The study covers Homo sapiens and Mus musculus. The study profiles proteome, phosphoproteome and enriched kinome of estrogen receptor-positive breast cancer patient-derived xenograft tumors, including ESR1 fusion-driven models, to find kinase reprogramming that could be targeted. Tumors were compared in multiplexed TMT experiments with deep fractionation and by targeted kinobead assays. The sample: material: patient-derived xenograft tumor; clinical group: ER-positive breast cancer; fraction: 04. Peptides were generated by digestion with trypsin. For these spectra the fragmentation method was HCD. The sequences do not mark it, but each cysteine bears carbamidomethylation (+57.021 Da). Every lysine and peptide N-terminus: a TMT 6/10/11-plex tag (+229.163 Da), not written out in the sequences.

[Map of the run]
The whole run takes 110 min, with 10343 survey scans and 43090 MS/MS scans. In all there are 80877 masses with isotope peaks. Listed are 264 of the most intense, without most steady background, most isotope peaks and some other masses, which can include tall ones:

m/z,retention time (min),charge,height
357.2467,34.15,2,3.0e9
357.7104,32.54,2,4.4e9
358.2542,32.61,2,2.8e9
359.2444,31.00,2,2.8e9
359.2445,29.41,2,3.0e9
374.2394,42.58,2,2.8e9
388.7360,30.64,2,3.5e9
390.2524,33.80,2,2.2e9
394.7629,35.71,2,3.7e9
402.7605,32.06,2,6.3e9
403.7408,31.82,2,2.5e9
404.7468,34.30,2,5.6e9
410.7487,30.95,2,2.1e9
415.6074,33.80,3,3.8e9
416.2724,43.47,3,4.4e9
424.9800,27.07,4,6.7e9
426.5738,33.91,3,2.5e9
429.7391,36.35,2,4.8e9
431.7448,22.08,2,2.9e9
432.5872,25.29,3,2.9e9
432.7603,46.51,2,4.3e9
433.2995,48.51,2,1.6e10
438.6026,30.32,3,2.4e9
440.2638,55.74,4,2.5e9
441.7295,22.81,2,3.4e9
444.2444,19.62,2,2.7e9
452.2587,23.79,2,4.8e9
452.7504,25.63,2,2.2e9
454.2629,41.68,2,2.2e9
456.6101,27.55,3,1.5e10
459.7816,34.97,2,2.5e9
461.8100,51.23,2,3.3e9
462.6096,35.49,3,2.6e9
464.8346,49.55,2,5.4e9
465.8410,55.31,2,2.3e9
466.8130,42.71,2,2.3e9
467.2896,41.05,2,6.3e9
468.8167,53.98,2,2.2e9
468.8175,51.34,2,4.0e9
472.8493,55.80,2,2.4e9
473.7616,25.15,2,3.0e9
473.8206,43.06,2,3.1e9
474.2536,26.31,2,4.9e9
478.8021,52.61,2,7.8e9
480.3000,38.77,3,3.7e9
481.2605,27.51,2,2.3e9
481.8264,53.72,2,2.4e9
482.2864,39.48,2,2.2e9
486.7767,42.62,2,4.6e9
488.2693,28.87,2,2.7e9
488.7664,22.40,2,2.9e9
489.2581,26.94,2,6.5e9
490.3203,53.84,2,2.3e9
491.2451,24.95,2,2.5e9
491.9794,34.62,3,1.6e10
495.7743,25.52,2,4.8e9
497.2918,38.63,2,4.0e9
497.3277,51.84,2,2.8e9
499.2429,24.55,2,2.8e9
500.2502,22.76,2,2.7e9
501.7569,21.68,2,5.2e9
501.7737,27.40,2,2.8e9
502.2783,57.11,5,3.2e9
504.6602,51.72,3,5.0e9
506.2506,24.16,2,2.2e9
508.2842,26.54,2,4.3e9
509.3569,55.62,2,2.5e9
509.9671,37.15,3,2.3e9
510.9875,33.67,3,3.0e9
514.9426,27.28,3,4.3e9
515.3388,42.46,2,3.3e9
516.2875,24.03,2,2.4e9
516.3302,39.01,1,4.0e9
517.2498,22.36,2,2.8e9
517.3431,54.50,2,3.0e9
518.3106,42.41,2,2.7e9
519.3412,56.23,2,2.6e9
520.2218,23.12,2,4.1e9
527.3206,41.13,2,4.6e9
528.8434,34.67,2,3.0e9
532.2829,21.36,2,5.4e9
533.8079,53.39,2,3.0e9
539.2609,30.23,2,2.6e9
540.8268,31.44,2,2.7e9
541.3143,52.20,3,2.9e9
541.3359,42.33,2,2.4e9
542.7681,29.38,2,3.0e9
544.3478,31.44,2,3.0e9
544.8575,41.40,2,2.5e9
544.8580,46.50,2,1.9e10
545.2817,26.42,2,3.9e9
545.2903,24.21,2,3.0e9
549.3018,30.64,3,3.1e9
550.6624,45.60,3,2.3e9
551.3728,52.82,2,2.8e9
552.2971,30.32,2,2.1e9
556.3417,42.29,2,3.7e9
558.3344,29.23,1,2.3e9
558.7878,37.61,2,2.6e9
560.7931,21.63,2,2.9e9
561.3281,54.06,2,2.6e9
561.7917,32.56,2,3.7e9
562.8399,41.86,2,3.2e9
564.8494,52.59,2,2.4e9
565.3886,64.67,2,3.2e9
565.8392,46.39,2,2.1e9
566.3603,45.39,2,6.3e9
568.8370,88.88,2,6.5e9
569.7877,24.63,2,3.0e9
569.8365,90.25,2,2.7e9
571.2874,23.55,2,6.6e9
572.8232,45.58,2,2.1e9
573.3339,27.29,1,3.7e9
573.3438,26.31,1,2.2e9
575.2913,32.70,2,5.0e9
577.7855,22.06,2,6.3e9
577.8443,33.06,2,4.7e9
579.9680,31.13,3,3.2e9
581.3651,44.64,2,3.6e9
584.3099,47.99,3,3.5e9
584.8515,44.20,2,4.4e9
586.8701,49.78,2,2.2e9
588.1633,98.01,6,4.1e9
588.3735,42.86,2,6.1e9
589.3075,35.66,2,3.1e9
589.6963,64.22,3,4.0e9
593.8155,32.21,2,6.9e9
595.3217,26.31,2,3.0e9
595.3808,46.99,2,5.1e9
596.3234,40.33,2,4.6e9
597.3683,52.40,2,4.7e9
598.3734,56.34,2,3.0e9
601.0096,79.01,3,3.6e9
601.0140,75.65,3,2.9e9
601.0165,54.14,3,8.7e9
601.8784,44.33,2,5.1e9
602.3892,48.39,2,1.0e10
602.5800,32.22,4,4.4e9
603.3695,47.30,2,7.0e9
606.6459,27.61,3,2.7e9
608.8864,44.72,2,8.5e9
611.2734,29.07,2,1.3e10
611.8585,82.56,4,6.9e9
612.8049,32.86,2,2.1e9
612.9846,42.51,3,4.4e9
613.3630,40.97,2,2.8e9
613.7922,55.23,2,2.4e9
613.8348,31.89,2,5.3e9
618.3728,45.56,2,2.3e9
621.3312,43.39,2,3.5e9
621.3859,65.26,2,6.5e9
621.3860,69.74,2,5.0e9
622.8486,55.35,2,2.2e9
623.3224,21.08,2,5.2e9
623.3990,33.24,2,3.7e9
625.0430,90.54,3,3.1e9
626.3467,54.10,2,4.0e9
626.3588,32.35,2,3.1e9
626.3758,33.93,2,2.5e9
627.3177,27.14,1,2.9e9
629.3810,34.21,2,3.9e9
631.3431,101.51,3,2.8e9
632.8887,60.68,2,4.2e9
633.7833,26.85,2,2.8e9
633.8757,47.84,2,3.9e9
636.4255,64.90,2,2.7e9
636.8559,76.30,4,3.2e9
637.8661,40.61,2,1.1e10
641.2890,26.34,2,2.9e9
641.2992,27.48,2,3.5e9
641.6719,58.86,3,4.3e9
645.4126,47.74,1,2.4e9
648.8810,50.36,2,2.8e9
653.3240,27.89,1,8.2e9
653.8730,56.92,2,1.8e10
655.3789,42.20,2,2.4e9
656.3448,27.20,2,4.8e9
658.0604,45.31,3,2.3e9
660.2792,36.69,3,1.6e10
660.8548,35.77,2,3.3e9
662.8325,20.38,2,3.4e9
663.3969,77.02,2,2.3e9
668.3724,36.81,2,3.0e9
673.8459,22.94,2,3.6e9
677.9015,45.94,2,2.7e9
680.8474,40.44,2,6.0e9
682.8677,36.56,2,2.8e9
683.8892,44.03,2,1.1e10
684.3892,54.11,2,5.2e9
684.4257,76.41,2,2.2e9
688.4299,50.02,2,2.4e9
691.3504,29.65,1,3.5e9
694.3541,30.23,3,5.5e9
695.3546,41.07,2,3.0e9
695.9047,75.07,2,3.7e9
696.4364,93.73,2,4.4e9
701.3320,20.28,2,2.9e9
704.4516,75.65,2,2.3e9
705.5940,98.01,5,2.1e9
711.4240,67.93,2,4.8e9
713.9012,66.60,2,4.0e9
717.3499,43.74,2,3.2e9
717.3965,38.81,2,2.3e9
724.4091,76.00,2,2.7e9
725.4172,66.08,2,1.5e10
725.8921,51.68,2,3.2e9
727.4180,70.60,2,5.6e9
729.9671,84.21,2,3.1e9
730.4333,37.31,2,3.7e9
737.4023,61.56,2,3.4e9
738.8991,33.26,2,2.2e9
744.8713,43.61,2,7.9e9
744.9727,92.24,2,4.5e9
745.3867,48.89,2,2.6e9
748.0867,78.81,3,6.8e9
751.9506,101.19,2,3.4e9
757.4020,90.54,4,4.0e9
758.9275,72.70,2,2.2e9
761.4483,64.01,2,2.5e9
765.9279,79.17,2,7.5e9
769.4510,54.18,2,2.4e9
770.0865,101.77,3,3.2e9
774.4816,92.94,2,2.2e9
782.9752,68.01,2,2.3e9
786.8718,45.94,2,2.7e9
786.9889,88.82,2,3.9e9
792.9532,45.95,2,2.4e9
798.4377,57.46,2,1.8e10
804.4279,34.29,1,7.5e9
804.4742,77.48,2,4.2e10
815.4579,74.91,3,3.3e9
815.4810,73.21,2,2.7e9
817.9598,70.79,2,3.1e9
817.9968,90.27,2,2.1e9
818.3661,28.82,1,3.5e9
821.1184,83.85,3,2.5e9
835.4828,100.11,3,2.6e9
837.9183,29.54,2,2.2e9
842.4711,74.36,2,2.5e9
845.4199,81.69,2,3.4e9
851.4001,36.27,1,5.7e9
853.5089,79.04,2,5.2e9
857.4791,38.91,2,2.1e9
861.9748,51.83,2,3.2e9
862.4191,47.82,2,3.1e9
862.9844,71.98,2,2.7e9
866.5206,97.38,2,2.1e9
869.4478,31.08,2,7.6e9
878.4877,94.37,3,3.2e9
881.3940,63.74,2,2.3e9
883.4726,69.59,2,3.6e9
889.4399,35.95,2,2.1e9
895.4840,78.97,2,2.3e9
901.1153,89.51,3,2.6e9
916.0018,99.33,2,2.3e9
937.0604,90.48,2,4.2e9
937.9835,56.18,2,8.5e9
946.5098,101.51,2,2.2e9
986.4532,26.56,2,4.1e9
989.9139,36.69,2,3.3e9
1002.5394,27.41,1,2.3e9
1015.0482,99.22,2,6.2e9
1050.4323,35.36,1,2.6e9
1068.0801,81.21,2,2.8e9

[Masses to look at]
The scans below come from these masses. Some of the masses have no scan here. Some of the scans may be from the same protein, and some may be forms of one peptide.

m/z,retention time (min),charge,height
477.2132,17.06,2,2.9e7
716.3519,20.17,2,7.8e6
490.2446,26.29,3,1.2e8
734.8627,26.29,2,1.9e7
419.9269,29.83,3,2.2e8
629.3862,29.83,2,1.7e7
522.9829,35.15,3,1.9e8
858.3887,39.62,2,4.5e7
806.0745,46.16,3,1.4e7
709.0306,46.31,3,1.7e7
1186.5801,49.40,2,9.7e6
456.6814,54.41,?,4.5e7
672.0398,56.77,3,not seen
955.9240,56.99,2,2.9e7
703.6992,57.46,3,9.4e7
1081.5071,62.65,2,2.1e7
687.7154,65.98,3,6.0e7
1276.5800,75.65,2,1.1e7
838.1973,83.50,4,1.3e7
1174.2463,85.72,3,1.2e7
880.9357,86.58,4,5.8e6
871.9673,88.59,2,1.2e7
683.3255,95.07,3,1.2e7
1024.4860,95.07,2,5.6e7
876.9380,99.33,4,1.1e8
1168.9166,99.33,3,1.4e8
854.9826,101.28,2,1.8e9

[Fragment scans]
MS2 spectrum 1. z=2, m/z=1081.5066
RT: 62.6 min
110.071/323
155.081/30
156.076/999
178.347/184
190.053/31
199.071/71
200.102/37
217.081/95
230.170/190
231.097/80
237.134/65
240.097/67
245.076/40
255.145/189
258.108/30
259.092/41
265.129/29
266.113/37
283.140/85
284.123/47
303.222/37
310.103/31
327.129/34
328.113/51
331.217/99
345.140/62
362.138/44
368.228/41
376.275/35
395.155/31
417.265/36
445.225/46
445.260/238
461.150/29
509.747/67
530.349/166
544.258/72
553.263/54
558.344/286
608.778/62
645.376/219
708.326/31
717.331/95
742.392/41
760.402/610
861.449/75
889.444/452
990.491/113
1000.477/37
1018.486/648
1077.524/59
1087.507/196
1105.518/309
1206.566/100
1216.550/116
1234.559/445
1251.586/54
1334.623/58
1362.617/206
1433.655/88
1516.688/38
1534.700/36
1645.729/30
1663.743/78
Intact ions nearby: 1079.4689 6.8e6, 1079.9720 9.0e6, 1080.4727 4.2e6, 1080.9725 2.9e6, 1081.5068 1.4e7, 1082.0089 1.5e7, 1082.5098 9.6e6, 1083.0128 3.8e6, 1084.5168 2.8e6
Ion assignments: 156.076 is y1, 255.145 is y2, 368.228 is y3, 331.217 is b1, 445.260 is b2, 558.344 is b3, 645.376 is b4, 760.402 is b5, 889.444 is b6, 1018.486 is b7, 1105.518 is b8, 1234.559 is b9, 1362.617 is b10, 1433.655 is b11, 1534.700 is b12, 1663.743 is b13, 237.134 is y2-H2O, 742.392 is b5-H2O, 1000.477 is b7-H2O, 1087.507 is b8-H2O, 1216.550 is b9-H2O, 1516.688 is b12-H2O, 1645.729 is b13-H2O, 303.222 is a1, 417.265 is a2, 530.349 is a3, 861.449 is a6, 990.491 is a7, 1077.524 is a8, 1206.566 is a9, 1334.623 is a10, 199.071 is int ES-H2O, 200.102 is int QA, 217.081 is int ES, 231.097 is int TE, 240.097 is int EQ-H2O, 245.076 is int DE, 258.108 is int EQ, 259.092 is int EE, 327.129 is int SEQ-H2O, 345.140 is int SEQ, 362.138 is int TEM, 461.150 is int SDEE, 110.071 is H immonium, 230.170 is whole tag
Best hit: TNISDEESEQATEMLVH
Est. probability: 99%
Other possibilities: none found
Protein: Vinculin (Vcl, Q64727, Mus musculus)

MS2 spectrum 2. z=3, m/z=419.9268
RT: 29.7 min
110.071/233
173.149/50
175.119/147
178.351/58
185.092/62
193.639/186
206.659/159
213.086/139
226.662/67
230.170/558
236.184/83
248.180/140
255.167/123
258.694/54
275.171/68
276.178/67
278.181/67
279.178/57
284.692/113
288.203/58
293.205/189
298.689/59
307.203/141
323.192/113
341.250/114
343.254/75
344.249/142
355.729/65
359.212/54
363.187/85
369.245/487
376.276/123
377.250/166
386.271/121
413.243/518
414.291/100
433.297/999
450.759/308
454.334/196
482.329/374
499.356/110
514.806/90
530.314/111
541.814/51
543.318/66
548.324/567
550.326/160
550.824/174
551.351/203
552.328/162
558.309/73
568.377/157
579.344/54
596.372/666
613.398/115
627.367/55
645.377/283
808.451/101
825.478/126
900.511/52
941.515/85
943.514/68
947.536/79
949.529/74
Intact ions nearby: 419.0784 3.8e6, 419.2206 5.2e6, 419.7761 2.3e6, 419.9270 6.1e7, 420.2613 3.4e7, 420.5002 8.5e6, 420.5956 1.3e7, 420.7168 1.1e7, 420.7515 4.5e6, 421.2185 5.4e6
Ion assignments: 376.276 is y1, 433.297 is y2, 548.324 is y3, 645.377 is y4, 323.192 is y4++, 386.271 is b1, 193.639 is b1++, 499.356 is b2, 613.398 is b3, 307.203 is b3++, 355.729 is b4++, 825.478 is b5, 413.243 is b5++, 530.314 is y3-H2O, 627.367 is y4-H2O, 482.329 is b2-NH3, 596.372 is b3-NH3, 298.689 is b3-NH3++, 808.451 is b5-NH3, 185.092 is int PD-CO, 213.086 is int PD, 230.170 is whole tag
Best hit: RLNPDGK
Est. probability: 99%
Other possibilities: none found
Protein: DnaJ homolog subfamily B member 1 (DNAJB1, P25685, Homo sapiens)

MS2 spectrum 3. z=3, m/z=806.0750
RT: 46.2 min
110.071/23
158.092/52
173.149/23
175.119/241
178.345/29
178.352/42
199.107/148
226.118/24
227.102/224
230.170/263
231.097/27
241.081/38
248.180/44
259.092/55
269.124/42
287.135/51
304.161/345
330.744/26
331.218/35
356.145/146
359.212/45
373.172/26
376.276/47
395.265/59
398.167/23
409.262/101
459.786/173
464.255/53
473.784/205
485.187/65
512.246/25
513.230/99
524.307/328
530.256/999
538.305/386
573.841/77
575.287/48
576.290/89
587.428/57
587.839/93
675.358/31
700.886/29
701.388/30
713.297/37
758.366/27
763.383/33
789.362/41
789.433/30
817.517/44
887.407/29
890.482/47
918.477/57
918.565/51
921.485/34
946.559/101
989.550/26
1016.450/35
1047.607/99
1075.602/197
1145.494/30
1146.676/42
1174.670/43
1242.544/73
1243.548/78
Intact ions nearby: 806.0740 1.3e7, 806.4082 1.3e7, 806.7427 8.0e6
Ion assignments: 175.119 is y1, 304.161 is y2, 530.256 is y4, 758.366 is y6, 887.407 is y7, 1016.450 is y8, 1145.494 is y9, 1242.544 is y10, 587.428 is b1, 817.517 is b3, 409.262 is b3++, 946.559 is b4, 473.784 is b4++, 1075.602 is b5, 538.305 is b5++, 1174.670 is b6, 587.839 is b6++, 700.886 is b8++, 158.092 is y1-NH3, 287.135 is y2-NH3, 512.246 is y4-H2O, 513.230 is y4-NH3, 918.565 is a4, 1047.607 is a5, 1146.676 is a6, 199.107 is int PE-CO, 227.102 is int PE, 231.097 is int TE, 241.081 is int EE-H2O, 259.092 is int EE, 356.145 is int PEE, 485.187 is int PEEE, 713.297 is int PEEELD, 230.170 is whole tag, 701.388 is b8++ M+1, 1243.548 is y10 M+1
Best hit: KTEEEVPEEELDPEER
Est. probability: 99%
Other possibilities: none found
Protein: AT-rich interactive domain-containing protein 4A (ARID4A, P29374, Homo sapiens)

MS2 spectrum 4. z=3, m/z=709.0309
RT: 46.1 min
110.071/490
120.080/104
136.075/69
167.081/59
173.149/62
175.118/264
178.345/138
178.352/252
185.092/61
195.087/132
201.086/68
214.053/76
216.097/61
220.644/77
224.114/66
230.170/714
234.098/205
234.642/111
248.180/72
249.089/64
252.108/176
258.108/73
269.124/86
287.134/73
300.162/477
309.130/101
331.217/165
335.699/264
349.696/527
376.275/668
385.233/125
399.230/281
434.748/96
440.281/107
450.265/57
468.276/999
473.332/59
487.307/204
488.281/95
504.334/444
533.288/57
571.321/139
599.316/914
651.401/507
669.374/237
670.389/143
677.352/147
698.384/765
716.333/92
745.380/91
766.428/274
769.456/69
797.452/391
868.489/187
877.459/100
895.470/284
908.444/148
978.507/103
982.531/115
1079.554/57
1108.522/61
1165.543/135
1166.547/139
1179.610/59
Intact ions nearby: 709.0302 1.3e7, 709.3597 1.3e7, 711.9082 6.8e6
Ion assignments: 376.275 is y1, 504.334 is y2, 651.401 is y3, 766.428 is y4, 895.470 is y5, 331.217 is b1, 468.276 is b2, 234.642 is b2++, 599.316 is b3, 300.162 is b3++, 698.384 is b4, 349.696 is b4++, 797.452 is b5, 399.230 is b5++, 868.489 is b6, 434.748 is b6++, 982.531 is b7, 487.307 is y2-NH3, 877.459 is y5-H2O, 978.507 is y6-CH4SO, 1079.554 is y7-CH4SO, 450.265 is b2-H2O, 533.288 is b8-H2O++, 440.281 is a2, 571.321 is a3, 670.389 is a4, 769.456 is a5, 216.097 is int NT, 249.089 is int TM[Oxidation], 269.124 is int ANT-H2O, 287.134 is int ANT, 110.071 is H immonium, 120.080 is F immonium, 230.170 is whole tag
Best hit: THMVVANTM[Oxidation]EDFQK
Est. probability: 99%
Other possibilities: none found
Protein: Bifunctional glutamate/proline--tRNA ligase (EPRS1, P07814, Homo sapiens)

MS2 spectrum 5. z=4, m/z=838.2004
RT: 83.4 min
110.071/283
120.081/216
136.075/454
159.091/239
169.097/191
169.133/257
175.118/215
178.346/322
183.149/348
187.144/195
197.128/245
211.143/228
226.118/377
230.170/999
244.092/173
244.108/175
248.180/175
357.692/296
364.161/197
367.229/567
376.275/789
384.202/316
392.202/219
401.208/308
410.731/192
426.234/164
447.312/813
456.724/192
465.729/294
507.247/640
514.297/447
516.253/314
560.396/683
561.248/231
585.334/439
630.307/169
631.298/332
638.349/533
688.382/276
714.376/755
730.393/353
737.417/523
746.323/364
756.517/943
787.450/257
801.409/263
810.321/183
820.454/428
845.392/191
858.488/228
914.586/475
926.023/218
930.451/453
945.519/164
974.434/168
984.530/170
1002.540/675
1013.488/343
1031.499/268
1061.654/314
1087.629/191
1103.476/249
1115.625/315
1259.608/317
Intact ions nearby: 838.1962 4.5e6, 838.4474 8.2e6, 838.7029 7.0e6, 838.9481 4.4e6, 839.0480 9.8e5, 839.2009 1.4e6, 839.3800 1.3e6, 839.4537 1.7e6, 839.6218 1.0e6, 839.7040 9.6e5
Ion assignments: 376.275 is y1, 447.312 is y2, 560.396 is y3, 756.517 is y5, 914.586 is y7, 1061.654 is y8, 820.454 is y13++, 367.229 is b1, 514.297 is b2, 585.334 is b3, 714.376 is b4, 357.692 is b4++, 801.409 is b5, 401.208 is b5++, 930.451 is b6, 465.729 is b6++, 1031.499 is b7, 516.253 is b7++, 1259.608 is b9, 630.307 is b9++, 392.202 is b5-H2O++, 456.724 is b6-H2O++, 1013.488 is b7-H2O, 507.247 is b7-H2O++, 169.133 is int PV-CO, 183.149 is int LP-CO, 197.128 is int PV, 211.143 is int LP, 244.092 is int DQ, 364.161 is int PEH, 426.234 is int PLTN, 110.071 is H immonium, 120.081 is F immonium, 230.170 is whole tag
Best hit: HFAESETLDQLPLTNPEHFGTPVIAK
Est. probability: 99%
Other possibilities: none found
Protein: AT-rich interactive domain-containing protein 4A (ARID4A, P29374, Homo sapiens)

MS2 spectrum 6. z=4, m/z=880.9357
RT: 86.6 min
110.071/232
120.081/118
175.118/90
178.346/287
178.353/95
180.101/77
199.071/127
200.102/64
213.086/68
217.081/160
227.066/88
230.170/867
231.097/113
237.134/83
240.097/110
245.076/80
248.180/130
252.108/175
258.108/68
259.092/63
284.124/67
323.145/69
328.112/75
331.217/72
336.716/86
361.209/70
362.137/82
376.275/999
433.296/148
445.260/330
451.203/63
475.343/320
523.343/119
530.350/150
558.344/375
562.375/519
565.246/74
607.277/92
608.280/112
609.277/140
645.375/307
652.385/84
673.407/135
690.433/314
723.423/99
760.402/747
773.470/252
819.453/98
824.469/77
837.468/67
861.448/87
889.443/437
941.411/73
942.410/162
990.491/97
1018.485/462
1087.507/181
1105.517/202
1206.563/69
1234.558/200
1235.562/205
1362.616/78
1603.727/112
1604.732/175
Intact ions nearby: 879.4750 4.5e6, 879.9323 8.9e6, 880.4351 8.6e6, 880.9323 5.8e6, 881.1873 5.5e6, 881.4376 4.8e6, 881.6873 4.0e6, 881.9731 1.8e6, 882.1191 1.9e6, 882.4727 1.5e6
Against scan 1, this peptide measures about 1358.72 Da heavier. The peaks in common include that scan's b3, b4, b5, b6, b7, b8, b9 and b10.
Ion assignments: 376.275 is y1, 475.343 is y2, 562.375 is y3, 690.433 is y4, 837.468 is y5, 331.217 is b1, 445.260 is b2, 558.344 is b3, 645.375 is b4, 760.402 is b5, 889.443 is b6, 1018.485 is b7, 1105.517 is b8, 1234.558 is b9, 1362.616 is b10, 673.407 is y4-NH3, 336.716 is y4-H2O++, 773.470 is y5-CH4SO, 819.453 is y5-H2O, 1087.507 is b8-H2O, 530.350 is a3, 861.448 is a6, 990.491 is a7, 1206.563 is a9, 199.071 is int ES-H2O, 200.102 is int QA, 213.086 is int TE-H2O, 217.081 is int ES, 227.066 is int DE-H2O, 231.097 is int TE, 237.134 is int VH, 240.097 is int EQ-H2O, 245.076 is int DE, 252.108 is int HN, 258.108 is int EQ, 259.092 is int EE, 323.145 is int HNA, 362.137 is int TEM, 451.203 is int HNAQ, 110.071 is H immonium, 230.170 is whole tag, 1235.562 is b9 M+1
Best hit: TNISDEESEQATEMLVHNAQNLM[Oxidation]QSVK
Est. probability: 95%
Other possibilities: none found
Protein: Vinculin (Vcl, Q64727, Mus musculus)

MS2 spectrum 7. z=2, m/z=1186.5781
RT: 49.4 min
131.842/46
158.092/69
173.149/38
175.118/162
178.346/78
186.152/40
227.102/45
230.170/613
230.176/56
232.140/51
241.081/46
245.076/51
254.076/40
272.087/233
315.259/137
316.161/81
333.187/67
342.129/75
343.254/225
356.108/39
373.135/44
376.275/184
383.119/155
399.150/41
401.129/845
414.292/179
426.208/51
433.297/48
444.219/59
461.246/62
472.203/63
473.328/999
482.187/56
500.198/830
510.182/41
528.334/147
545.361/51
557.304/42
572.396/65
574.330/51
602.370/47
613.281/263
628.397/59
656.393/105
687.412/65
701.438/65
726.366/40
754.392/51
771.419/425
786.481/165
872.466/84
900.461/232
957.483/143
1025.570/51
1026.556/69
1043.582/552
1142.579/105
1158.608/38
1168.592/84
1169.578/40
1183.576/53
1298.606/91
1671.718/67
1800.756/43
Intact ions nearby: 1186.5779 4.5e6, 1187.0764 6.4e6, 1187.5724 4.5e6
Ion assignments: 376.275 is y1, 473.328 is y2, 572.396 is y3, 701.438 is y4, 343.254 is b1, 414.292 is b2, 528.334 is b3, 656.393 is b4, 771.419 is b5, 900.461 is b6, 957.483 is b7, 1183.576 is b9, 1298.606 is b10, 1671.718 is b13, 1800.756 is b14, 754.392 is b5-NH3, 315.259 is a1, 628.397 is a4, 872.466 is a6, 342.129 is int PED, 373.135 is int QDE, 399.150 is int DEGP, 230.170 is whole tag
Best hit: LANQDEGPEDEEDEVPK
Est. probability: 99%
Other possibilities: none found
Protein: Coiled-coil and C2 domain-containing protein 1A (CC2D1A, Q6P1N0, Homo sapiens)

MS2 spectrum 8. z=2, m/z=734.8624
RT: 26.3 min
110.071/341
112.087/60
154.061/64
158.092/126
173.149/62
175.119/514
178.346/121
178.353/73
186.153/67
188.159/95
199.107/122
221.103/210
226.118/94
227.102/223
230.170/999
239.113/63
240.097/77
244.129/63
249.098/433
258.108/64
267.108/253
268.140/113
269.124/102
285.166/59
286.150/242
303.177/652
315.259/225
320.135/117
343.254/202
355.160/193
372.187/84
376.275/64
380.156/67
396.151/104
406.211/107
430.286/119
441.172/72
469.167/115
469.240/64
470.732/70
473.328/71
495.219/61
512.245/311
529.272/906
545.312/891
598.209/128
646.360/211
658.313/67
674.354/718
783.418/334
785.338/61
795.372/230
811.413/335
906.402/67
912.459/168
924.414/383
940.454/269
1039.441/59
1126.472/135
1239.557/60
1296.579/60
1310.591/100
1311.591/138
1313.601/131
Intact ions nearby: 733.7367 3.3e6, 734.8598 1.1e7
Ion assignments: 175.119 is y1, 303.177 is y2, 529.272 is y4, 658.313 is y5, 795.372 is y6, 924.414 is y7, 1039.441 is y8, 1126.472 is y9, 343.254 is b1, 430.286 is b2, 545.312 is b3, 674.354 is b4, 811.413 is b5, 406.211 is b5++, 940.454 is b6, 470.732 is b6++, 158.092 is y1-NH3, 285.166 is y2-H2O, 286.150 is y2-NH3, 512.245 is y4-NH3, 906.402 is y7-H2O, 315.259 is a1, 646.360 is a4, 783.418 is a5, 912.459 is a6, 199.107 is int EP-CO, 227.102 is int EP, 239.113 is int EH-CO, 240.097 is int EQ-H2O, 249.098 is int EH-H2O, 258.108 is int EQ, 267.108 is int EH, 355.160 is int PEQ, 396.151 is int EHE, 469.167 is int SDEH, 110.071 is H immonium, 112.087 is R-NH3 immonium, 230.170 is whole tag
Best hit: LSDEHEPEQR
Est. probability: 99%
Other possibilities: none found
Protein: Lariat debranching enzyme (DBR1, Q9UK59, Homo sapiens)

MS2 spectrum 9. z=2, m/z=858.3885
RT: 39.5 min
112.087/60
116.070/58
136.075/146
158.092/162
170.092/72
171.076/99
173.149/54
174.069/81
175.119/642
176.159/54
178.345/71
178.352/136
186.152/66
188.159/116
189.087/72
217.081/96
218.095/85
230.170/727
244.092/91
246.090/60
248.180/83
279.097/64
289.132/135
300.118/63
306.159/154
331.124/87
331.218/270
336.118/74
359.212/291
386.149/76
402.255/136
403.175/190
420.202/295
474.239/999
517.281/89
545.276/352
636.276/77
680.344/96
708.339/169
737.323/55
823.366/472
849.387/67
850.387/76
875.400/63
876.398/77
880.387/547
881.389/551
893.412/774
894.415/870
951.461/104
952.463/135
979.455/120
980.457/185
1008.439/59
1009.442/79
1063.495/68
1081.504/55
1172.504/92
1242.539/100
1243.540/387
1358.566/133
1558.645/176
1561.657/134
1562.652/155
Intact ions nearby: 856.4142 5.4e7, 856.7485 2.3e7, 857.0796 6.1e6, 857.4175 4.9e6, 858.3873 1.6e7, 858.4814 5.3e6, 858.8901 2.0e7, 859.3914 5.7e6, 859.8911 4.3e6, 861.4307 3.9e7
Ion assignments: 175.119 is y1, 306.159 is y2, 420.202 is y3, 636.276 is y5, 737.323 is y6, 893.412 is y8, 1008.439 is y9, 1242.539 is y11, 359.212 is b1, 474.239 is b2, 545.276 is b3, 708.339 is b4, 823.366 is b5, 880.387 is b6, 979.455 is b7, 158.092 is y1-NH3, 289.132 is y2-NH3, 403.175 is y3-NH3, 875.400 is y8-H2O, 331.218 is a1, 517.281 is a3, 680.344 is a4, 951.461 is a7, 849.387 is prec-H2O++, 171.076 is int TS-H2O, 189.087 is int TS, 217.081 is int SE, 218.095 is int NM-CO, 244.092 is int EN, 246.090 is int NM, 279.097 is int YD, 331.124 is int SEN, 336.118 is int YDG, 112.087 is R-NH3 immonium, 136.075 is Y immonium, 230.170 is whole tag, 881.389 is b6 M+1, 894.415 is y8 M+1
Best hit: EDAYDGVTSENMR
Est. probability: 99%
Other possibilities: none found
Protein: Transmembrane protein 106B (TMEM106B, Q9NUM4, Homo sapiens)

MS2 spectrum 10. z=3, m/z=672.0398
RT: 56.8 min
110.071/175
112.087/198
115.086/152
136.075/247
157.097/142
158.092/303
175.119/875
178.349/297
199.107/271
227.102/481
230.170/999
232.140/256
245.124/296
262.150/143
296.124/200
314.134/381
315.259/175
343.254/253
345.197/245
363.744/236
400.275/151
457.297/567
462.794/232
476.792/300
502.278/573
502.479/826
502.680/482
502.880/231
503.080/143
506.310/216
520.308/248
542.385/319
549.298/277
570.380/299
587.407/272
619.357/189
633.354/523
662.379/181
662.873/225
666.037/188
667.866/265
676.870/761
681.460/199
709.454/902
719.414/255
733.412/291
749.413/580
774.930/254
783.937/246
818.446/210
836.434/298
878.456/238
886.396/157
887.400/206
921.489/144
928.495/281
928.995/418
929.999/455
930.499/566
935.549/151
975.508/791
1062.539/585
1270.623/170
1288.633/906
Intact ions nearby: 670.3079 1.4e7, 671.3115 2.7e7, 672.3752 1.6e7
Ion assignments: 175.119 is y1, 262.150 is y2, 549.298 is y5, 662.379 is y6, 749.413 is y7, 878.456 is y8, 975.508 is y9, 1062.539 is y10, 1288.633 is y12, 836.434 is y16++, 343.254 is b1, 400.275 is b2, 457.297 is b3, 570.380 is b4, 363.744 is b5++, 476.792 is b7++, 520.308 is b8++, 633.354 is b10++, 676.870 is b11++, 733.412 is b12++, 783.937 is b13++, 158.092 is y1-NH3, 245.124 is y2-NH3, 1270.623 is y12-H2O, 709.454 is b5-NH3, 935.549 is b7-NH3, 667.866 is b11-H2O++, 774.930 is b13-H2O++, 818.446 is b14-H2O++, 315.259 is a1, 542.385 is a4, 666.037 is prec-H2O+++, 199.107 is int PE-CO, 227.102 is int PE, 296.124 is int PES-H2O, 314.134 is int PES, 112.087 is R-NH3 immonium, 230.170 is whole tag
Best hit: LGGLRPESPESLTSVSR
Est. probability: 99%
Other possibilities: none found
Protein: Coiled-coil domain-containing protein 86 (CCDC86, Q9H6F5, Homo sapiens)

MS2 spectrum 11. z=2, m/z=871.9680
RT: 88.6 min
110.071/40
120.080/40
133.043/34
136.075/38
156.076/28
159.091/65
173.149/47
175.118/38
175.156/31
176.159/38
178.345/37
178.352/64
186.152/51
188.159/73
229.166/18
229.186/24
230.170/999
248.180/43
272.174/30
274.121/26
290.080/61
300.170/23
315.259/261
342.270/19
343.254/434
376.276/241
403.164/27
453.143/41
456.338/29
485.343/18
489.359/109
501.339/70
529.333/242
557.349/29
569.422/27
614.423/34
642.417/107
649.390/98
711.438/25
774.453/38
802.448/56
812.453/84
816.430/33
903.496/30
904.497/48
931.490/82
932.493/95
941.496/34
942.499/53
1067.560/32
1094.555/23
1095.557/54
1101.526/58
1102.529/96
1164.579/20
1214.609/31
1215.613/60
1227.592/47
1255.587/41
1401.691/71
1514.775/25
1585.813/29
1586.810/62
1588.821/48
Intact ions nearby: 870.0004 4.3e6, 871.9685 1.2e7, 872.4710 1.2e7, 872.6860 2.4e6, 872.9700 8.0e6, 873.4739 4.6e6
Ion assignments: 376.276 is y1, 489.359 is y2, 649.390 is y3, 812.453 is y4, 941.496 is y5, 1101.526 is y6, 1214.609 is y7, 343.254 is b1, 529.333 is b2, 642.417 is b3, 802.448 is b4, 931.490 is b5, 1094.555 is b6, 315.259 is a1, 501.339 is a2, 614.423 is a3, 774.453 is a4, 903.496 is a5, 272.174 is int WL-CO, 274.121 is int LC, 290.080 is int CE, 300.170 is int WL, 403.164 is int LCE, 453.143 is int CEY, 133.043 is C(cam) immonium, 136.075 is Y immonium, 159.091 is W immonium, 230.170 is whole tag, 932.493 is b5 M+1
Best hit: LWLCEYCLK
Est. probability: 99%
Other possibilities: none found
Protein: Histone acetyltransferase KAT8 (KAT8, Q9H7Z6, Homo sapiens)

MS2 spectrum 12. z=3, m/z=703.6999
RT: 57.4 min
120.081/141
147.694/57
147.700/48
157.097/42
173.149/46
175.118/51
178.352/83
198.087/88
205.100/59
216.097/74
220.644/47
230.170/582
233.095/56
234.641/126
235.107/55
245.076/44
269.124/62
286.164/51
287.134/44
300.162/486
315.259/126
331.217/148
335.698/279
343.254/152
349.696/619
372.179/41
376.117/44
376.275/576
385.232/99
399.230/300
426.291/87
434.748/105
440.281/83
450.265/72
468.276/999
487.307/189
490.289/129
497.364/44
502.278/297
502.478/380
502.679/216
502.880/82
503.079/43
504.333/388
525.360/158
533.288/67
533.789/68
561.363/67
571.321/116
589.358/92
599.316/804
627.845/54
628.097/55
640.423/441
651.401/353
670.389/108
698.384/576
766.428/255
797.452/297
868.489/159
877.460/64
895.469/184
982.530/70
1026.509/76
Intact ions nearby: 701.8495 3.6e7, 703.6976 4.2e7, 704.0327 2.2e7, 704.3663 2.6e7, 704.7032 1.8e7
Relative to scan 4, the neutral mass is about 15.99 Da lighter. The peaks in common include scan 4's b6, b6++, b7, y1, y2, y3, y4 and y5.
Ion assignments: 376.275 is y1, 504.333 is y2, 651.401 is y3, 766.428 is y4, 895.469 is y5, 1026.509 is y6, 331.217 is b1, 468.276 is b2, 234.641 is b2++, 599.316 is b3, 300.162 is b3++, 698.384 is b4, 349.696 is b4++, 797.452 is b5, 399.230 is b5++, 868.489 is b6, 434.748 is b6++, 982.530 is b7, 487.307 is y2-NH3, 877.460 is y5-H2O, 450.265 is b2-H2O, 533.288 is b8-H2O++, 440.281 is a2, 571.321 is a3, 670.389 is a4, 198.087 is int NT-H2O, 205.100 is int TM-CO, 216.097 is int NT, 233.095 is int TM, 245.076 is int ED, 269.124 is int ANT-H2O, 287.134 is int ANT, 376.117 is int MED, 120.081 is F immonium, 230.170 is whole tag, 533.789 is b8-H2O++ M+1
Best hit: THMVVANTMEDFQK
Est. probability: 99%
Other possibilities: none found
Protein: Bifunctional glutamate/proline--tRNA ligase (EPRS1, P07814, Homo sapiens)

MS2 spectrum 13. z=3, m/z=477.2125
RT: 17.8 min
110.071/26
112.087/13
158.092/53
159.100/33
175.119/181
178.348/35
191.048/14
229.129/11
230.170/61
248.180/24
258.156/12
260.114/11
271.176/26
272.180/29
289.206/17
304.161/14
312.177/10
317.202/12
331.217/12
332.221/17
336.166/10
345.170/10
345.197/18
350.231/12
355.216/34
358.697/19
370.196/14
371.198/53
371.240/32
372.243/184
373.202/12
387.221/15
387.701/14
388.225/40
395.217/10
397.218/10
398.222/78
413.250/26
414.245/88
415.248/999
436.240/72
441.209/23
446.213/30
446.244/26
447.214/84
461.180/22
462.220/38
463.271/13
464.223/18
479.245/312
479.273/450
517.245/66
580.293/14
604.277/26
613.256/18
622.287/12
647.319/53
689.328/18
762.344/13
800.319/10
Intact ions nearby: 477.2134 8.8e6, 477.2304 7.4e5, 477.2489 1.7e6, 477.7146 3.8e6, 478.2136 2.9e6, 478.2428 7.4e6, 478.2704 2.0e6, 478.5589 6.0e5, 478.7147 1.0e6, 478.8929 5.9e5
Ion assignments: nothing assigned
Best hit: unknown

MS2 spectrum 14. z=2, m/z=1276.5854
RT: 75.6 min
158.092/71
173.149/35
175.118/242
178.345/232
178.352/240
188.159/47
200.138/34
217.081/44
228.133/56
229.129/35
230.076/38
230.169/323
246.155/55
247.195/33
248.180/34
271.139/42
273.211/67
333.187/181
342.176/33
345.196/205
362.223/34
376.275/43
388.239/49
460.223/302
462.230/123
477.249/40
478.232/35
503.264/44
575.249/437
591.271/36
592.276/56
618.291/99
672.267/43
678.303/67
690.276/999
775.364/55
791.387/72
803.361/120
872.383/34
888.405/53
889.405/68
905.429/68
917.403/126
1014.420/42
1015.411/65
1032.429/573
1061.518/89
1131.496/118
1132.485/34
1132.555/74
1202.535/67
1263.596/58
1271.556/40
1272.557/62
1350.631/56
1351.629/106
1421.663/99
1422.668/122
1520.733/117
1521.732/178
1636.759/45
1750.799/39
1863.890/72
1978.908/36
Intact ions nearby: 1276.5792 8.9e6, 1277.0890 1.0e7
Ion assignments: 175.118 is y1, 246.155 is y2, 333.187 is y3, 462.230 is y4, 591.271 is y5, 678.303 is y6, 791.387 is y7, 905.429 is y8, 1061.518 is y10, 1132.555 is y11, 1263.596 is y12, 1350.631 is y13, 1421.663 is y14, 1520.733 is y15, 345.196 is b1, 460.223 is b2, 575.249 is b3, 690.276 is b4, 803.361 is b5, 917.403 is b6, 1032.429 is b7, 1131.496 is b8, 1202.535 is b9, 158.092 is y1-NH3, 229.129 is y2-NH3, 888.405 is y8-NH3, 672.267 is b4-H2O, 1014.420 is b7-H2O, 1015.411 is b7-NH3, 1271.556 is b10-H2O, 775.364 is a5, 889.405 is a6, 200.138 is int IN-CO, 217.081 is int SE, 228.133 is int IN, 230.076 is int ND, 271.139 is int GVN, 342.176 is int AGVN, 230.169 is whole tag, 1272.557 is b10-H2O M+1, 1422.668 is y14 M+1, 1521.732 is y15 M+1
Best hit: DDDDINDVASMAGVNLSEESAR
Est. probability: 99%
Other possibilities: none found
Protein: Transcription initiation factor TFIID subunit 4 (TAF4, O00268, Homo sapiens)

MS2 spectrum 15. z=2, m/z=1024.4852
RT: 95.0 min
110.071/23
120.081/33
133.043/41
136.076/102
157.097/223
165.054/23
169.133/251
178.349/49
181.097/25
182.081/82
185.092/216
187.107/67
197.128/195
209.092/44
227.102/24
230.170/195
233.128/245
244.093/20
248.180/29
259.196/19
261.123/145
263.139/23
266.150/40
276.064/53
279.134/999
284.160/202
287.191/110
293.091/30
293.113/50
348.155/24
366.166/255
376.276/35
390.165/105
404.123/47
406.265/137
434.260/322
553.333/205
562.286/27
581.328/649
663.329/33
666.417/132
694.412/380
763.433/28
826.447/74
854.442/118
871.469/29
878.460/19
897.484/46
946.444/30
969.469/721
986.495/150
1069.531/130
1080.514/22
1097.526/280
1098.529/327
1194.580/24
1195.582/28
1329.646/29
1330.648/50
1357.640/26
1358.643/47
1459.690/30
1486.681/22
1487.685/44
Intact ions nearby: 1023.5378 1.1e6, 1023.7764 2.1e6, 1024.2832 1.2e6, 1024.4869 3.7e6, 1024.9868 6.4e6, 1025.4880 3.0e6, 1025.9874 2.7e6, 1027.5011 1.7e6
Ion assignments: 182.081 is y1, 279.134 is y2, 366.166 is y3, 562.286 is y5, 287.191 is b1, 434.260 is b2, 581.328 is b3, 694.412 is b4, 854.442 is b5, 969.469 is b6, 1097.526 is b7, 1194.580 is b8, 1357.640 is b9, 1486.681 is b10, 261.123 is y2-H2O, 348.155 is y3-H2O, 259.196 is a1, 406.265 is a2, 553.333 is a3, 666.417 is a4, 826.447 is a5, 1069.531 is a7, 1329.646 is a9, 157.097 is int SP-CO, 169.133 is int PV-CO, 185.092 is int SP, 187.107 is int VS, 197.128 is int PV, 209.092 is int EP-H2O, 227.102 is int EP, 244.093 is int DQ, 266.150 is int PVS-H2O, 276.064 is int CD, 284.160 is int PVS, 293.113 is int YE, 390.165 is int PYE, 404.123 is int CDQ, 120.081 is F immonium, 133.043 is C(cam) immonium, 136.076 is Y immonium, 230.170 is whole tag, 1098.529 is b7 M+1, 1195.582 is b8 M+1
Best hit: GFFICDQPYEPVSPY
Est. probability: 99%
Other possibilities: none found
Protein: Bifunctional glutamate/proline--tRNA ligase (EPRS1, P07814, Homo sapiens)

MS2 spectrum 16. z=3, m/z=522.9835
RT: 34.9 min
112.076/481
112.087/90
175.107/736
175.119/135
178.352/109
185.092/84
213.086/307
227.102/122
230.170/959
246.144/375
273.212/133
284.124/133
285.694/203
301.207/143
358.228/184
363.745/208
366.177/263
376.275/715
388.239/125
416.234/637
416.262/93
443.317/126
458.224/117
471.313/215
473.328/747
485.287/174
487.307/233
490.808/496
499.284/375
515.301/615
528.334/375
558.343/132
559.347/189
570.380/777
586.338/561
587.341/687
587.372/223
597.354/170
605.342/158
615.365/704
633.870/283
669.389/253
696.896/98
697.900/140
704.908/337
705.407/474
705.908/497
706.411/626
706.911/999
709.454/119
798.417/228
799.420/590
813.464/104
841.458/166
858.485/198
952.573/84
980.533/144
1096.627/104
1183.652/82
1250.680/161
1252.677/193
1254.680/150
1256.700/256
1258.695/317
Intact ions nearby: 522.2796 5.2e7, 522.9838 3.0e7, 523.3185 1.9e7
Ion assignments: 376.275 is y1, 473.328 is y2, 570.380 is y3, 285.694 is y3++, 363.745 is y4++, 952.573 is y6, 1096.627 is y8, 633.870 is y10++, 301.207 is b1, 358.228 is b2, 471.313 is b3, 528.334 is b4, 615.365 is b5, 841.458 is b7, 499.284 is b8++, 709.454 is y4-NH3, 597.354 is b5-H2O, 980.533 is b8-NH3, 273.212 is a1, 443.317 is a3, 587.372 is a5, 813.464 is a7, 112.087 is R-NH3 immonium, 230.170 is whole tag
Best hit: AGLGSPERPPK
Est. probability: 99%
Other possibilities: none found
Protein: Coiled-coil domain-containing protein 86 (CCDC86, Q9H6F5, Homo sapiens)

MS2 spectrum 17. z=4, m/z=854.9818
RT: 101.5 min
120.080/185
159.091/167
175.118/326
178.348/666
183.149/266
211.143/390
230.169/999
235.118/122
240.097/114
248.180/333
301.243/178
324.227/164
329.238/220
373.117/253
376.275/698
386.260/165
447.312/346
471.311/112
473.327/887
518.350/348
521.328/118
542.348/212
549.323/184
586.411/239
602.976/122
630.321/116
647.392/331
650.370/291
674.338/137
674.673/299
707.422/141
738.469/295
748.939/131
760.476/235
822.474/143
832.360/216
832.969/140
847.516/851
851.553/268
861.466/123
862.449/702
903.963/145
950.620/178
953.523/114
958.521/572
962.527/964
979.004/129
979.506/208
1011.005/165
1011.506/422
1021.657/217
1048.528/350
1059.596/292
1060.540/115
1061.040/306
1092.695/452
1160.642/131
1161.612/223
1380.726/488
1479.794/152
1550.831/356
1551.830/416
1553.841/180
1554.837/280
Ion assignments: 376.275 is y1, 473.327 is y2, 586.411 is y3, 861.466 is y5, 958.521 is y6, 471.311 is b2, 542.348 is b3, 738.469 is b5, 851.553 is b6, 950.620 is b7, 1021.657 is b8, 1092.695 is b9, 707.422 is b12++, 962.527 is b16++, 748.939 is b13-H2O++, 822.474 is b14-H2O++, 953.523 is b16-H2O++, 324.227 is int LLP, 373.117 is int PCD, 120.080 is F immonium, 230.169 is whole tag
Best hit: LQAPVLVAAPHSTFFDPIVLLPCDLPK
Est. probability: 90%
Other possibilities: none found
Protein: Lysophospholipid acyltransferase LPCAT4 (LPCAT4, Q643R3, Homo sapiens)
Likely co-fragmented peptide: VGYTPDWIFLLR, charge 2, m/z 854.98; its peaks: 175.118 is y1, 386.260 is b2, 549.323 is b3, 650.370 is b4, 847.516 is y6, 862.449 is b6, 1048.528 is b7, 1059.596 is y8, 1160.642 is y9, 1161.612 is b8, 1380.726 is y11

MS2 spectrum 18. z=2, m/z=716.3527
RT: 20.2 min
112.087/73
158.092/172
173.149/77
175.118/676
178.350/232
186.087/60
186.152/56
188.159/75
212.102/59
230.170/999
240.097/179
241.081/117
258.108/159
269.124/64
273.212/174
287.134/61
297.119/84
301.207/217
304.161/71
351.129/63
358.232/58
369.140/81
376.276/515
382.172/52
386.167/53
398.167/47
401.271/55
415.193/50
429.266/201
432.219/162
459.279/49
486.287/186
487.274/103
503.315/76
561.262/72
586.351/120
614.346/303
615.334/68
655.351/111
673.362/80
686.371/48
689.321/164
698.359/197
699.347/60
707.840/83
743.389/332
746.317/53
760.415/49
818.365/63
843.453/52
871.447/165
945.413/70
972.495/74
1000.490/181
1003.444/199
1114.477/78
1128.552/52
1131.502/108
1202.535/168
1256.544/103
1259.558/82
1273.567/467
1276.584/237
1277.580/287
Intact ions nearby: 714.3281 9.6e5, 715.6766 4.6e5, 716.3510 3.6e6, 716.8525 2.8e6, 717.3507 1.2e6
Ion assignments: 175.118 is y1, 304.161 is y2, 432.219 is y3, 561.262 is y4, 689.321 is y5, 818.365 is y6, 1003.444 is y8, 1131.502 is y9, 301.207 is b1, 429.266 is b2, 486.287 is b3, 614.346 is b4, 743.389 is b5, 871.447 is b6, 1000.490 is b7, 1128.552 is b8, 158.092 is y1-NH3, 287.134 is y2-NH3, 415.193 is y3-NH3, 1114.477 is y9-NH3, 273.212 is a1, 401.271 is a2, 586.351 is a4, 843.453 is a6, 972.495 is a7, 707.840 is prec-NH3++, 186.087 is int QG, 240.097 is int QE-H2O, 258.108 is int QE, 386.167 is int QEQ, 112.087 is R-NH3 immonium, 230.170 is whole tag
Best hit: AQGQEQEQER
Est. probability: 99%
Other possibilities: none found
Protein: E3 ubiquitin-protein ligase RNF25 (RNF25, Q96BH1, Homo sapiens)

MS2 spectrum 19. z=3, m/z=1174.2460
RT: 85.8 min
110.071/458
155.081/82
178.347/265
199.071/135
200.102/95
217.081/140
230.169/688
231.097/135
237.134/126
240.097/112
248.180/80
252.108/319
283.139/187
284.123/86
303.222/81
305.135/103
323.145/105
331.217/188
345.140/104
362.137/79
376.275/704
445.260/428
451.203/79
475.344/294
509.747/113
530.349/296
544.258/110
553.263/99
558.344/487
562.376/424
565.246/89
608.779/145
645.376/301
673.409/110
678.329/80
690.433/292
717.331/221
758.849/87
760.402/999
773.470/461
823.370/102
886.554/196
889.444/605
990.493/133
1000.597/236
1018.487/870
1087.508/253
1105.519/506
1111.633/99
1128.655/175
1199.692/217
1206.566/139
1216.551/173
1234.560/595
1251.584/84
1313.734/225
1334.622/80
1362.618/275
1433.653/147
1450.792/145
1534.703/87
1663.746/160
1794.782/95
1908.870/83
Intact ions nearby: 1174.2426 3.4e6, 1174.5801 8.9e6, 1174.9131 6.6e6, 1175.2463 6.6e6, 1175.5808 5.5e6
The same neutral mass as scan 6, in a different charge state. The peaks in common include that scan's b7, b8, b9, b10, y1, y2, y3 and y4.
Ion assignments: 376.275 is y1, 475.344 is y2, 562.376 is y3, 690.433 is y4, 331.217 is b1, 445.260 is b2, 558.344 is b3, 645.376 is b4, 760.402 is b5, 889.444 is b6, 1018.487 is b7, 1105.519 is b8, 1234.560 is b9, 1362.618 is b10, 1433.653 is b11, 1534.703 is b12, 1663.746 is b13, 1794.782 is b14, 673.409 is y4-NH3, 773.470 is y5-CH4SO, 886.554 is y6-CH4SO, 1000.597 is y7-CH4SO, 1128.655 is y8-CH4SO, 1199.692 is y9-CH4SO, 1313.734 is y10-CH4SO, 1450.792 is y11-CH4SO, 1087.508 is b8-H2O, 1216.551 is b9-H2O, 303.222 is a1, 530.349 is a3, 990.493 is a7, 1206.566 is a9, 1334.622 is a10, 199.071 is int ES-H2O, 200.102 is int QA, 217.081 is int ES, 231.097 is int TE, 237.134 is int VH, 252.108 is int HN, 323.145 is int HNA, 345.140 is int SEQ, 362.137 is int TEM, 451.203 is int HNAQ, 110.071 is H immonium, 230.169 is whole tag
Best hit: TNISDEESEQATEMLVHNAQNLM[Oxidation]QSVK
Est. probability: 90%
Other possibilities: TNISDEESEQATEM[Oxidation]LVHNAQNLMQSVK, probability 10%
The fragments leave the site open.
Protein: Vinculin (Vcl, Q64727, Mus musculus)

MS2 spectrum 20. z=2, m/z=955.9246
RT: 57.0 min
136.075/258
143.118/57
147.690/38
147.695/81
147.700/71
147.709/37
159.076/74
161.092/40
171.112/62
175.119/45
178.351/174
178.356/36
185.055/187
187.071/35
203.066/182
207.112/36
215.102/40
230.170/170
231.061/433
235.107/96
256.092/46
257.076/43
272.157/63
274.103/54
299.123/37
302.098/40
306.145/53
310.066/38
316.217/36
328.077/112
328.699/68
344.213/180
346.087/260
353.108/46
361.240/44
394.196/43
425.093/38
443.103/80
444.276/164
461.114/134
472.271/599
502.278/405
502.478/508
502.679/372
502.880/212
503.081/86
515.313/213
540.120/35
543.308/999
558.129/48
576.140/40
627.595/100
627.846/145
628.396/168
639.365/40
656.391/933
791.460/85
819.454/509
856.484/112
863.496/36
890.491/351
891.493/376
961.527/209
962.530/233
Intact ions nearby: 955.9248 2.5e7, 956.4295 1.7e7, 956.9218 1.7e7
Ion assignments: 161.092 is y2, 344.213 is b1, 472.271 is b2, 543.308 is b3, 656.391 is b4, 819.454 is b5, 890.491 is b6, 961.527 is b7, 639.365 is b4-NH3, 316.217 is a1, 444.276 is a2, 515.313 is a3, 628.396 is a4, 791.460 is a5, 143.118 is int AV-CO, 159.076 is int DA-CO, 171.112 is int AV, 187.071 is int DA, 203.066 is int DD-CO, 207.112 is int YA-CO, 215.102 is int VD, 231.061 is int DD, 235.107 is int YA, 302.098 is int DDA, 306.145 is int YAA, 346.087 is int DDD, 461.114 is int DDDD, 136.075 is Y immonium, 230.170 is whole tag, 891.493 is b6 M+1, 962.530 is b7 M+1
Best hit: NQAIYAAVDDDDDDAA
Est. probability: 99%
Other possibilities: none found
Protein: Lariat debranching enzyme (DBR1, Q9UK59, Homo sapiens)

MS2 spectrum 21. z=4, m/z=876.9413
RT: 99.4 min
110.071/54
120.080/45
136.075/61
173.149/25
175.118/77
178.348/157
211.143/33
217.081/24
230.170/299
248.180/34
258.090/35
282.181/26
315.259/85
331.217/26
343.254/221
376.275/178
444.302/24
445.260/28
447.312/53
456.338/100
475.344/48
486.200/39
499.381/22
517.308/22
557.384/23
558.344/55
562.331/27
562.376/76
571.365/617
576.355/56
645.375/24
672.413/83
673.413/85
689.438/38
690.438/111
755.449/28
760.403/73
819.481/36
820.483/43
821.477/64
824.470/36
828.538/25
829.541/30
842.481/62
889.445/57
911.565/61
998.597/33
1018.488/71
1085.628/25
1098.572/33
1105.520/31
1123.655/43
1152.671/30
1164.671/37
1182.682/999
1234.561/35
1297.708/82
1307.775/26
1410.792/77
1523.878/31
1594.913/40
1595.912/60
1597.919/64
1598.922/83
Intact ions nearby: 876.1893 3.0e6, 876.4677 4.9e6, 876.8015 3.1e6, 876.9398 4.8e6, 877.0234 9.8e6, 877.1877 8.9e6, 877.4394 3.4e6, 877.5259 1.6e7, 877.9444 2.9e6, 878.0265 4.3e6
Against scan 6, the neutral mass is about 15.98 Da lighter. The peaks in common include scan 6's b6, b7, b8, b9, y1, y2, y3 and y4. Shifted by that mass: scan 6's y5 to 821.477.
Ion assignments: 376.275 is y1, 475.344 is y2, 562.376 is y3, 690.438 is y4, 821.477 is y5, 331.217 is b1, 445.260 is b2, 558.344 is b3, 645.375 is b4, 760.403 is b5, 889.445 is b6, 1018.488 is b7, 1105.520 is b8, 1234.561 is b9, 673.413 is y4-NH3, 110.071 is H immonium, 230.170 is whole tag
Best hit: TNISDEESEQATEMLVHNAQNLMQSVK
Est. probability: 99%
Other possibilities: none found
Protein: Vinculin (Vcl, Q64727, Mus musculus)

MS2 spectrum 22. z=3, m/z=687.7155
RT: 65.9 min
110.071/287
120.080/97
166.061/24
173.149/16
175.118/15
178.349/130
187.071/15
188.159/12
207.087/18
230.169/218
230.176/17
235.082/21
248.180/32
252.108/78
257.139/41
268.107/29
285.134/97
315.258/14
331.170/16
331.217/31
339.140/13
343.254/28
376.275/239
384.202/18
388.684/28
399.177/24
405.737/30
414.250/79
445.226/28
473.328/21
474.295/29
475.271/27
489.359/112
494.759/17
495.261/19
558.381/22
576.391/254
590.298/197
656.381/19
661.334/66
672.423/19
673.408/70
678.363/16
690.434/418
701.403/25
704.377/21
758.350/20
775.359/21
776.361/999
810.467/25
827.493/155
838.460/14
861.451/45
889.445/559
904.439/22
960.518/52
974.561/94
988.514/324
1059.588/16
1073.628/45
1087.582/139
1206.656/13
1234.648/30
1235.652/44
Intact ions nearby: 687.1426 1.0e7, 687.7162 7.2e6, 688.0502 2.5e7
Ion assignments: 376.275 is y1, 489.359 is y2, 576.391 is y3, 690.434 is y4, 827.493 is y5, 414.250 is y5++, 974.561 is y6, 1073.628 is y7, 331.217 is b1, 475.271 is b3, 590.298 is b4, 661.334 is b5, 776.361 is b6, 889.445 is b7, 988.514 is b8, 1087.582 is b9, 1234.648 is b10, 558.381 is y3-H2O, 672.423 is y4-H2O, 673.408 is y4-NH3, 810.467 is y5-NH3, 405.737 is y5-NH3++, 758.350 is b6-H2O, 861.451 is a7, 960.518 is a8, 1059.588 is a9, 1206.656 is a10, 187.071 is int DA, 252.108 is int HN, 257.139 is int FH-CO, 285.134 is int FH, 339.140 is int HNS, 384.202 is int VFH, 399.177 is int FHN, 110.071 is H immonium, 120.080 is F immonium, 230.169 is whole tag, 1235.652 is b10 M+1
Best hit: TGSDADLVVFHNSLK
Est. probability: 99%
Other possibilities: none found
Protein: 2'-5'-oligoadenylate synthase 2 (OAS2, P29728, Homo sapiens)

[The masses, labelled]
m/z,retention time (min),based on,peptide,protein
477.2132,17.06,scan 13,unknown,-
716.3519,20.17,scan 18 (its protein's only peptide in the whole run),AQGQEQEQER,RNF25 (rests on one peptide)
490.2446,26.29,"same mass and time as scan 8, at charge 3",LSDEHEPEQR,DBR1
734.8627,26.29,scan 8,LSDEHEPEQR,DBR1
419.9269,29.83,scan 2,RLNPDGK,DNAJB1
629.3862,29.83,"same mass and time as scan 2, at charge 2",RLNPDGK,DNAJB1
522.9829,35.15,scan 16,AGLGSPERPPK,CCDC86
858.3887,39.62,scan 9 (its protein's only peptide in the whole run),EDAYDGVTSENMR,TMEM106B (rests on one peptide)
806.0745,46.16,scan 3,KTEEEVPEEELDPEER,ARID4A
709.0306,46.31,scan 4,THMVVANTM[Oxidation]EDFQK,EPRS1
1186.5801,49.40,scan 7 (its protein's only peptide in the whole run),LANQDEGPEDEEDEVPK,CC2D1A (rests on one peptide)
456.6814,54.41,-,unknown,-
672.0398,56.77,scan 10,LGGLRPESPESLTSVSR,CCDC86
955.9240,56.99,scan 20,NQAIYAAVDDDDDDAA,DBR1
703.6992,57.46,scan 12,THMVVANTMEDFQK,EPRS1
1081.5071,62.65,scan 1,TNISDEESEQATEMLVH,Vcl
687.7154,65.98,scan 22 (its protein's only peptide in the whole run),TGSDADLVVFHNSLK,OAS2 (rests on one peptide)
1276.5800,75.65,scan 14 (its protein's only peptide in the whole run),DDDDINDVASMAGVNLSEESAR,TAF4 (rests on one peptide)
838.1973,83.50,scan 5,HFAESETLDQLPLTNPEHFGTPVIAK,ARID4A
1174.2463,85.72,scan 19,TNISDEESEQATEMLVHNAQNLM[Oxidation]QSVK (site uncertain),Vcl
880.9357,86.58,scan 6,TNISDEESEQATEMLVHNAQNLM[Oxidation]QSVK,Vcl
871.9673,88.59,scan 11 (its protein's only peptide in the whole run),LWLCEYCLK,KAT8 (rests on one peptide)
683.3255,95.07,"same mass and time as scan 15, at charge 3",GFFICDQPYEPVSPY,EPRS1
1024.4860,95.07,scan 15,GFFICDQPYEPVSPY,EPRS1
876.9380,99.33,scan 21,TNISDEESEQATEMLVHNAQNLMQSVK,Vcl
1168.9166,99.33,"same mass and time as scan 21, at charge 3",TNISDEESEQATEMLVHNAQNLMQSVK,Vcl
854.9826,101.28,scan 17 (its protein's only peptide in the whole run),LQAPVLVAAPHSTFFDPIVLLPCDLPK,LPCAT4 (rests on one peptide)

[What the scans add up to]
- Scans 1, 6, 19 and 21: 2 peptides of Vinculin (Vcl, Q64727, Mus musculus). These scans cover residues 1009-1035 of its 1066 residues.
- Scans 3 and 5: 2 peptides of AT-rich interactive domain-containing protein 4A (ARID4A, P29374, Homo sapiens). These scans cover residues 113-138 and 297-312 of its 1257 residues.
- Scans 4, 12 and 15: 2 peptides of Bifunctional glutamate/proline--tRNA ligase (EPRS1, P07814, Homo sapiens). These scans cover residues 676-690 and 1422-1435 of its 1512 residues.
- Scans 8 and 20: 2 peptides of Lariat debranching enzyme (DBR1, Q9UK59, Homo sapiens). These scans cover residues 513-522 and 529-544 of its 544 residues.
- Scans 10 and 16: 2 peptides of Coiled-coil domain-containing protein 86 (CCDC86, Q9H6F5, Homo sapiens). These scans cover residues 11-27 and 54-64 of its 360 residues.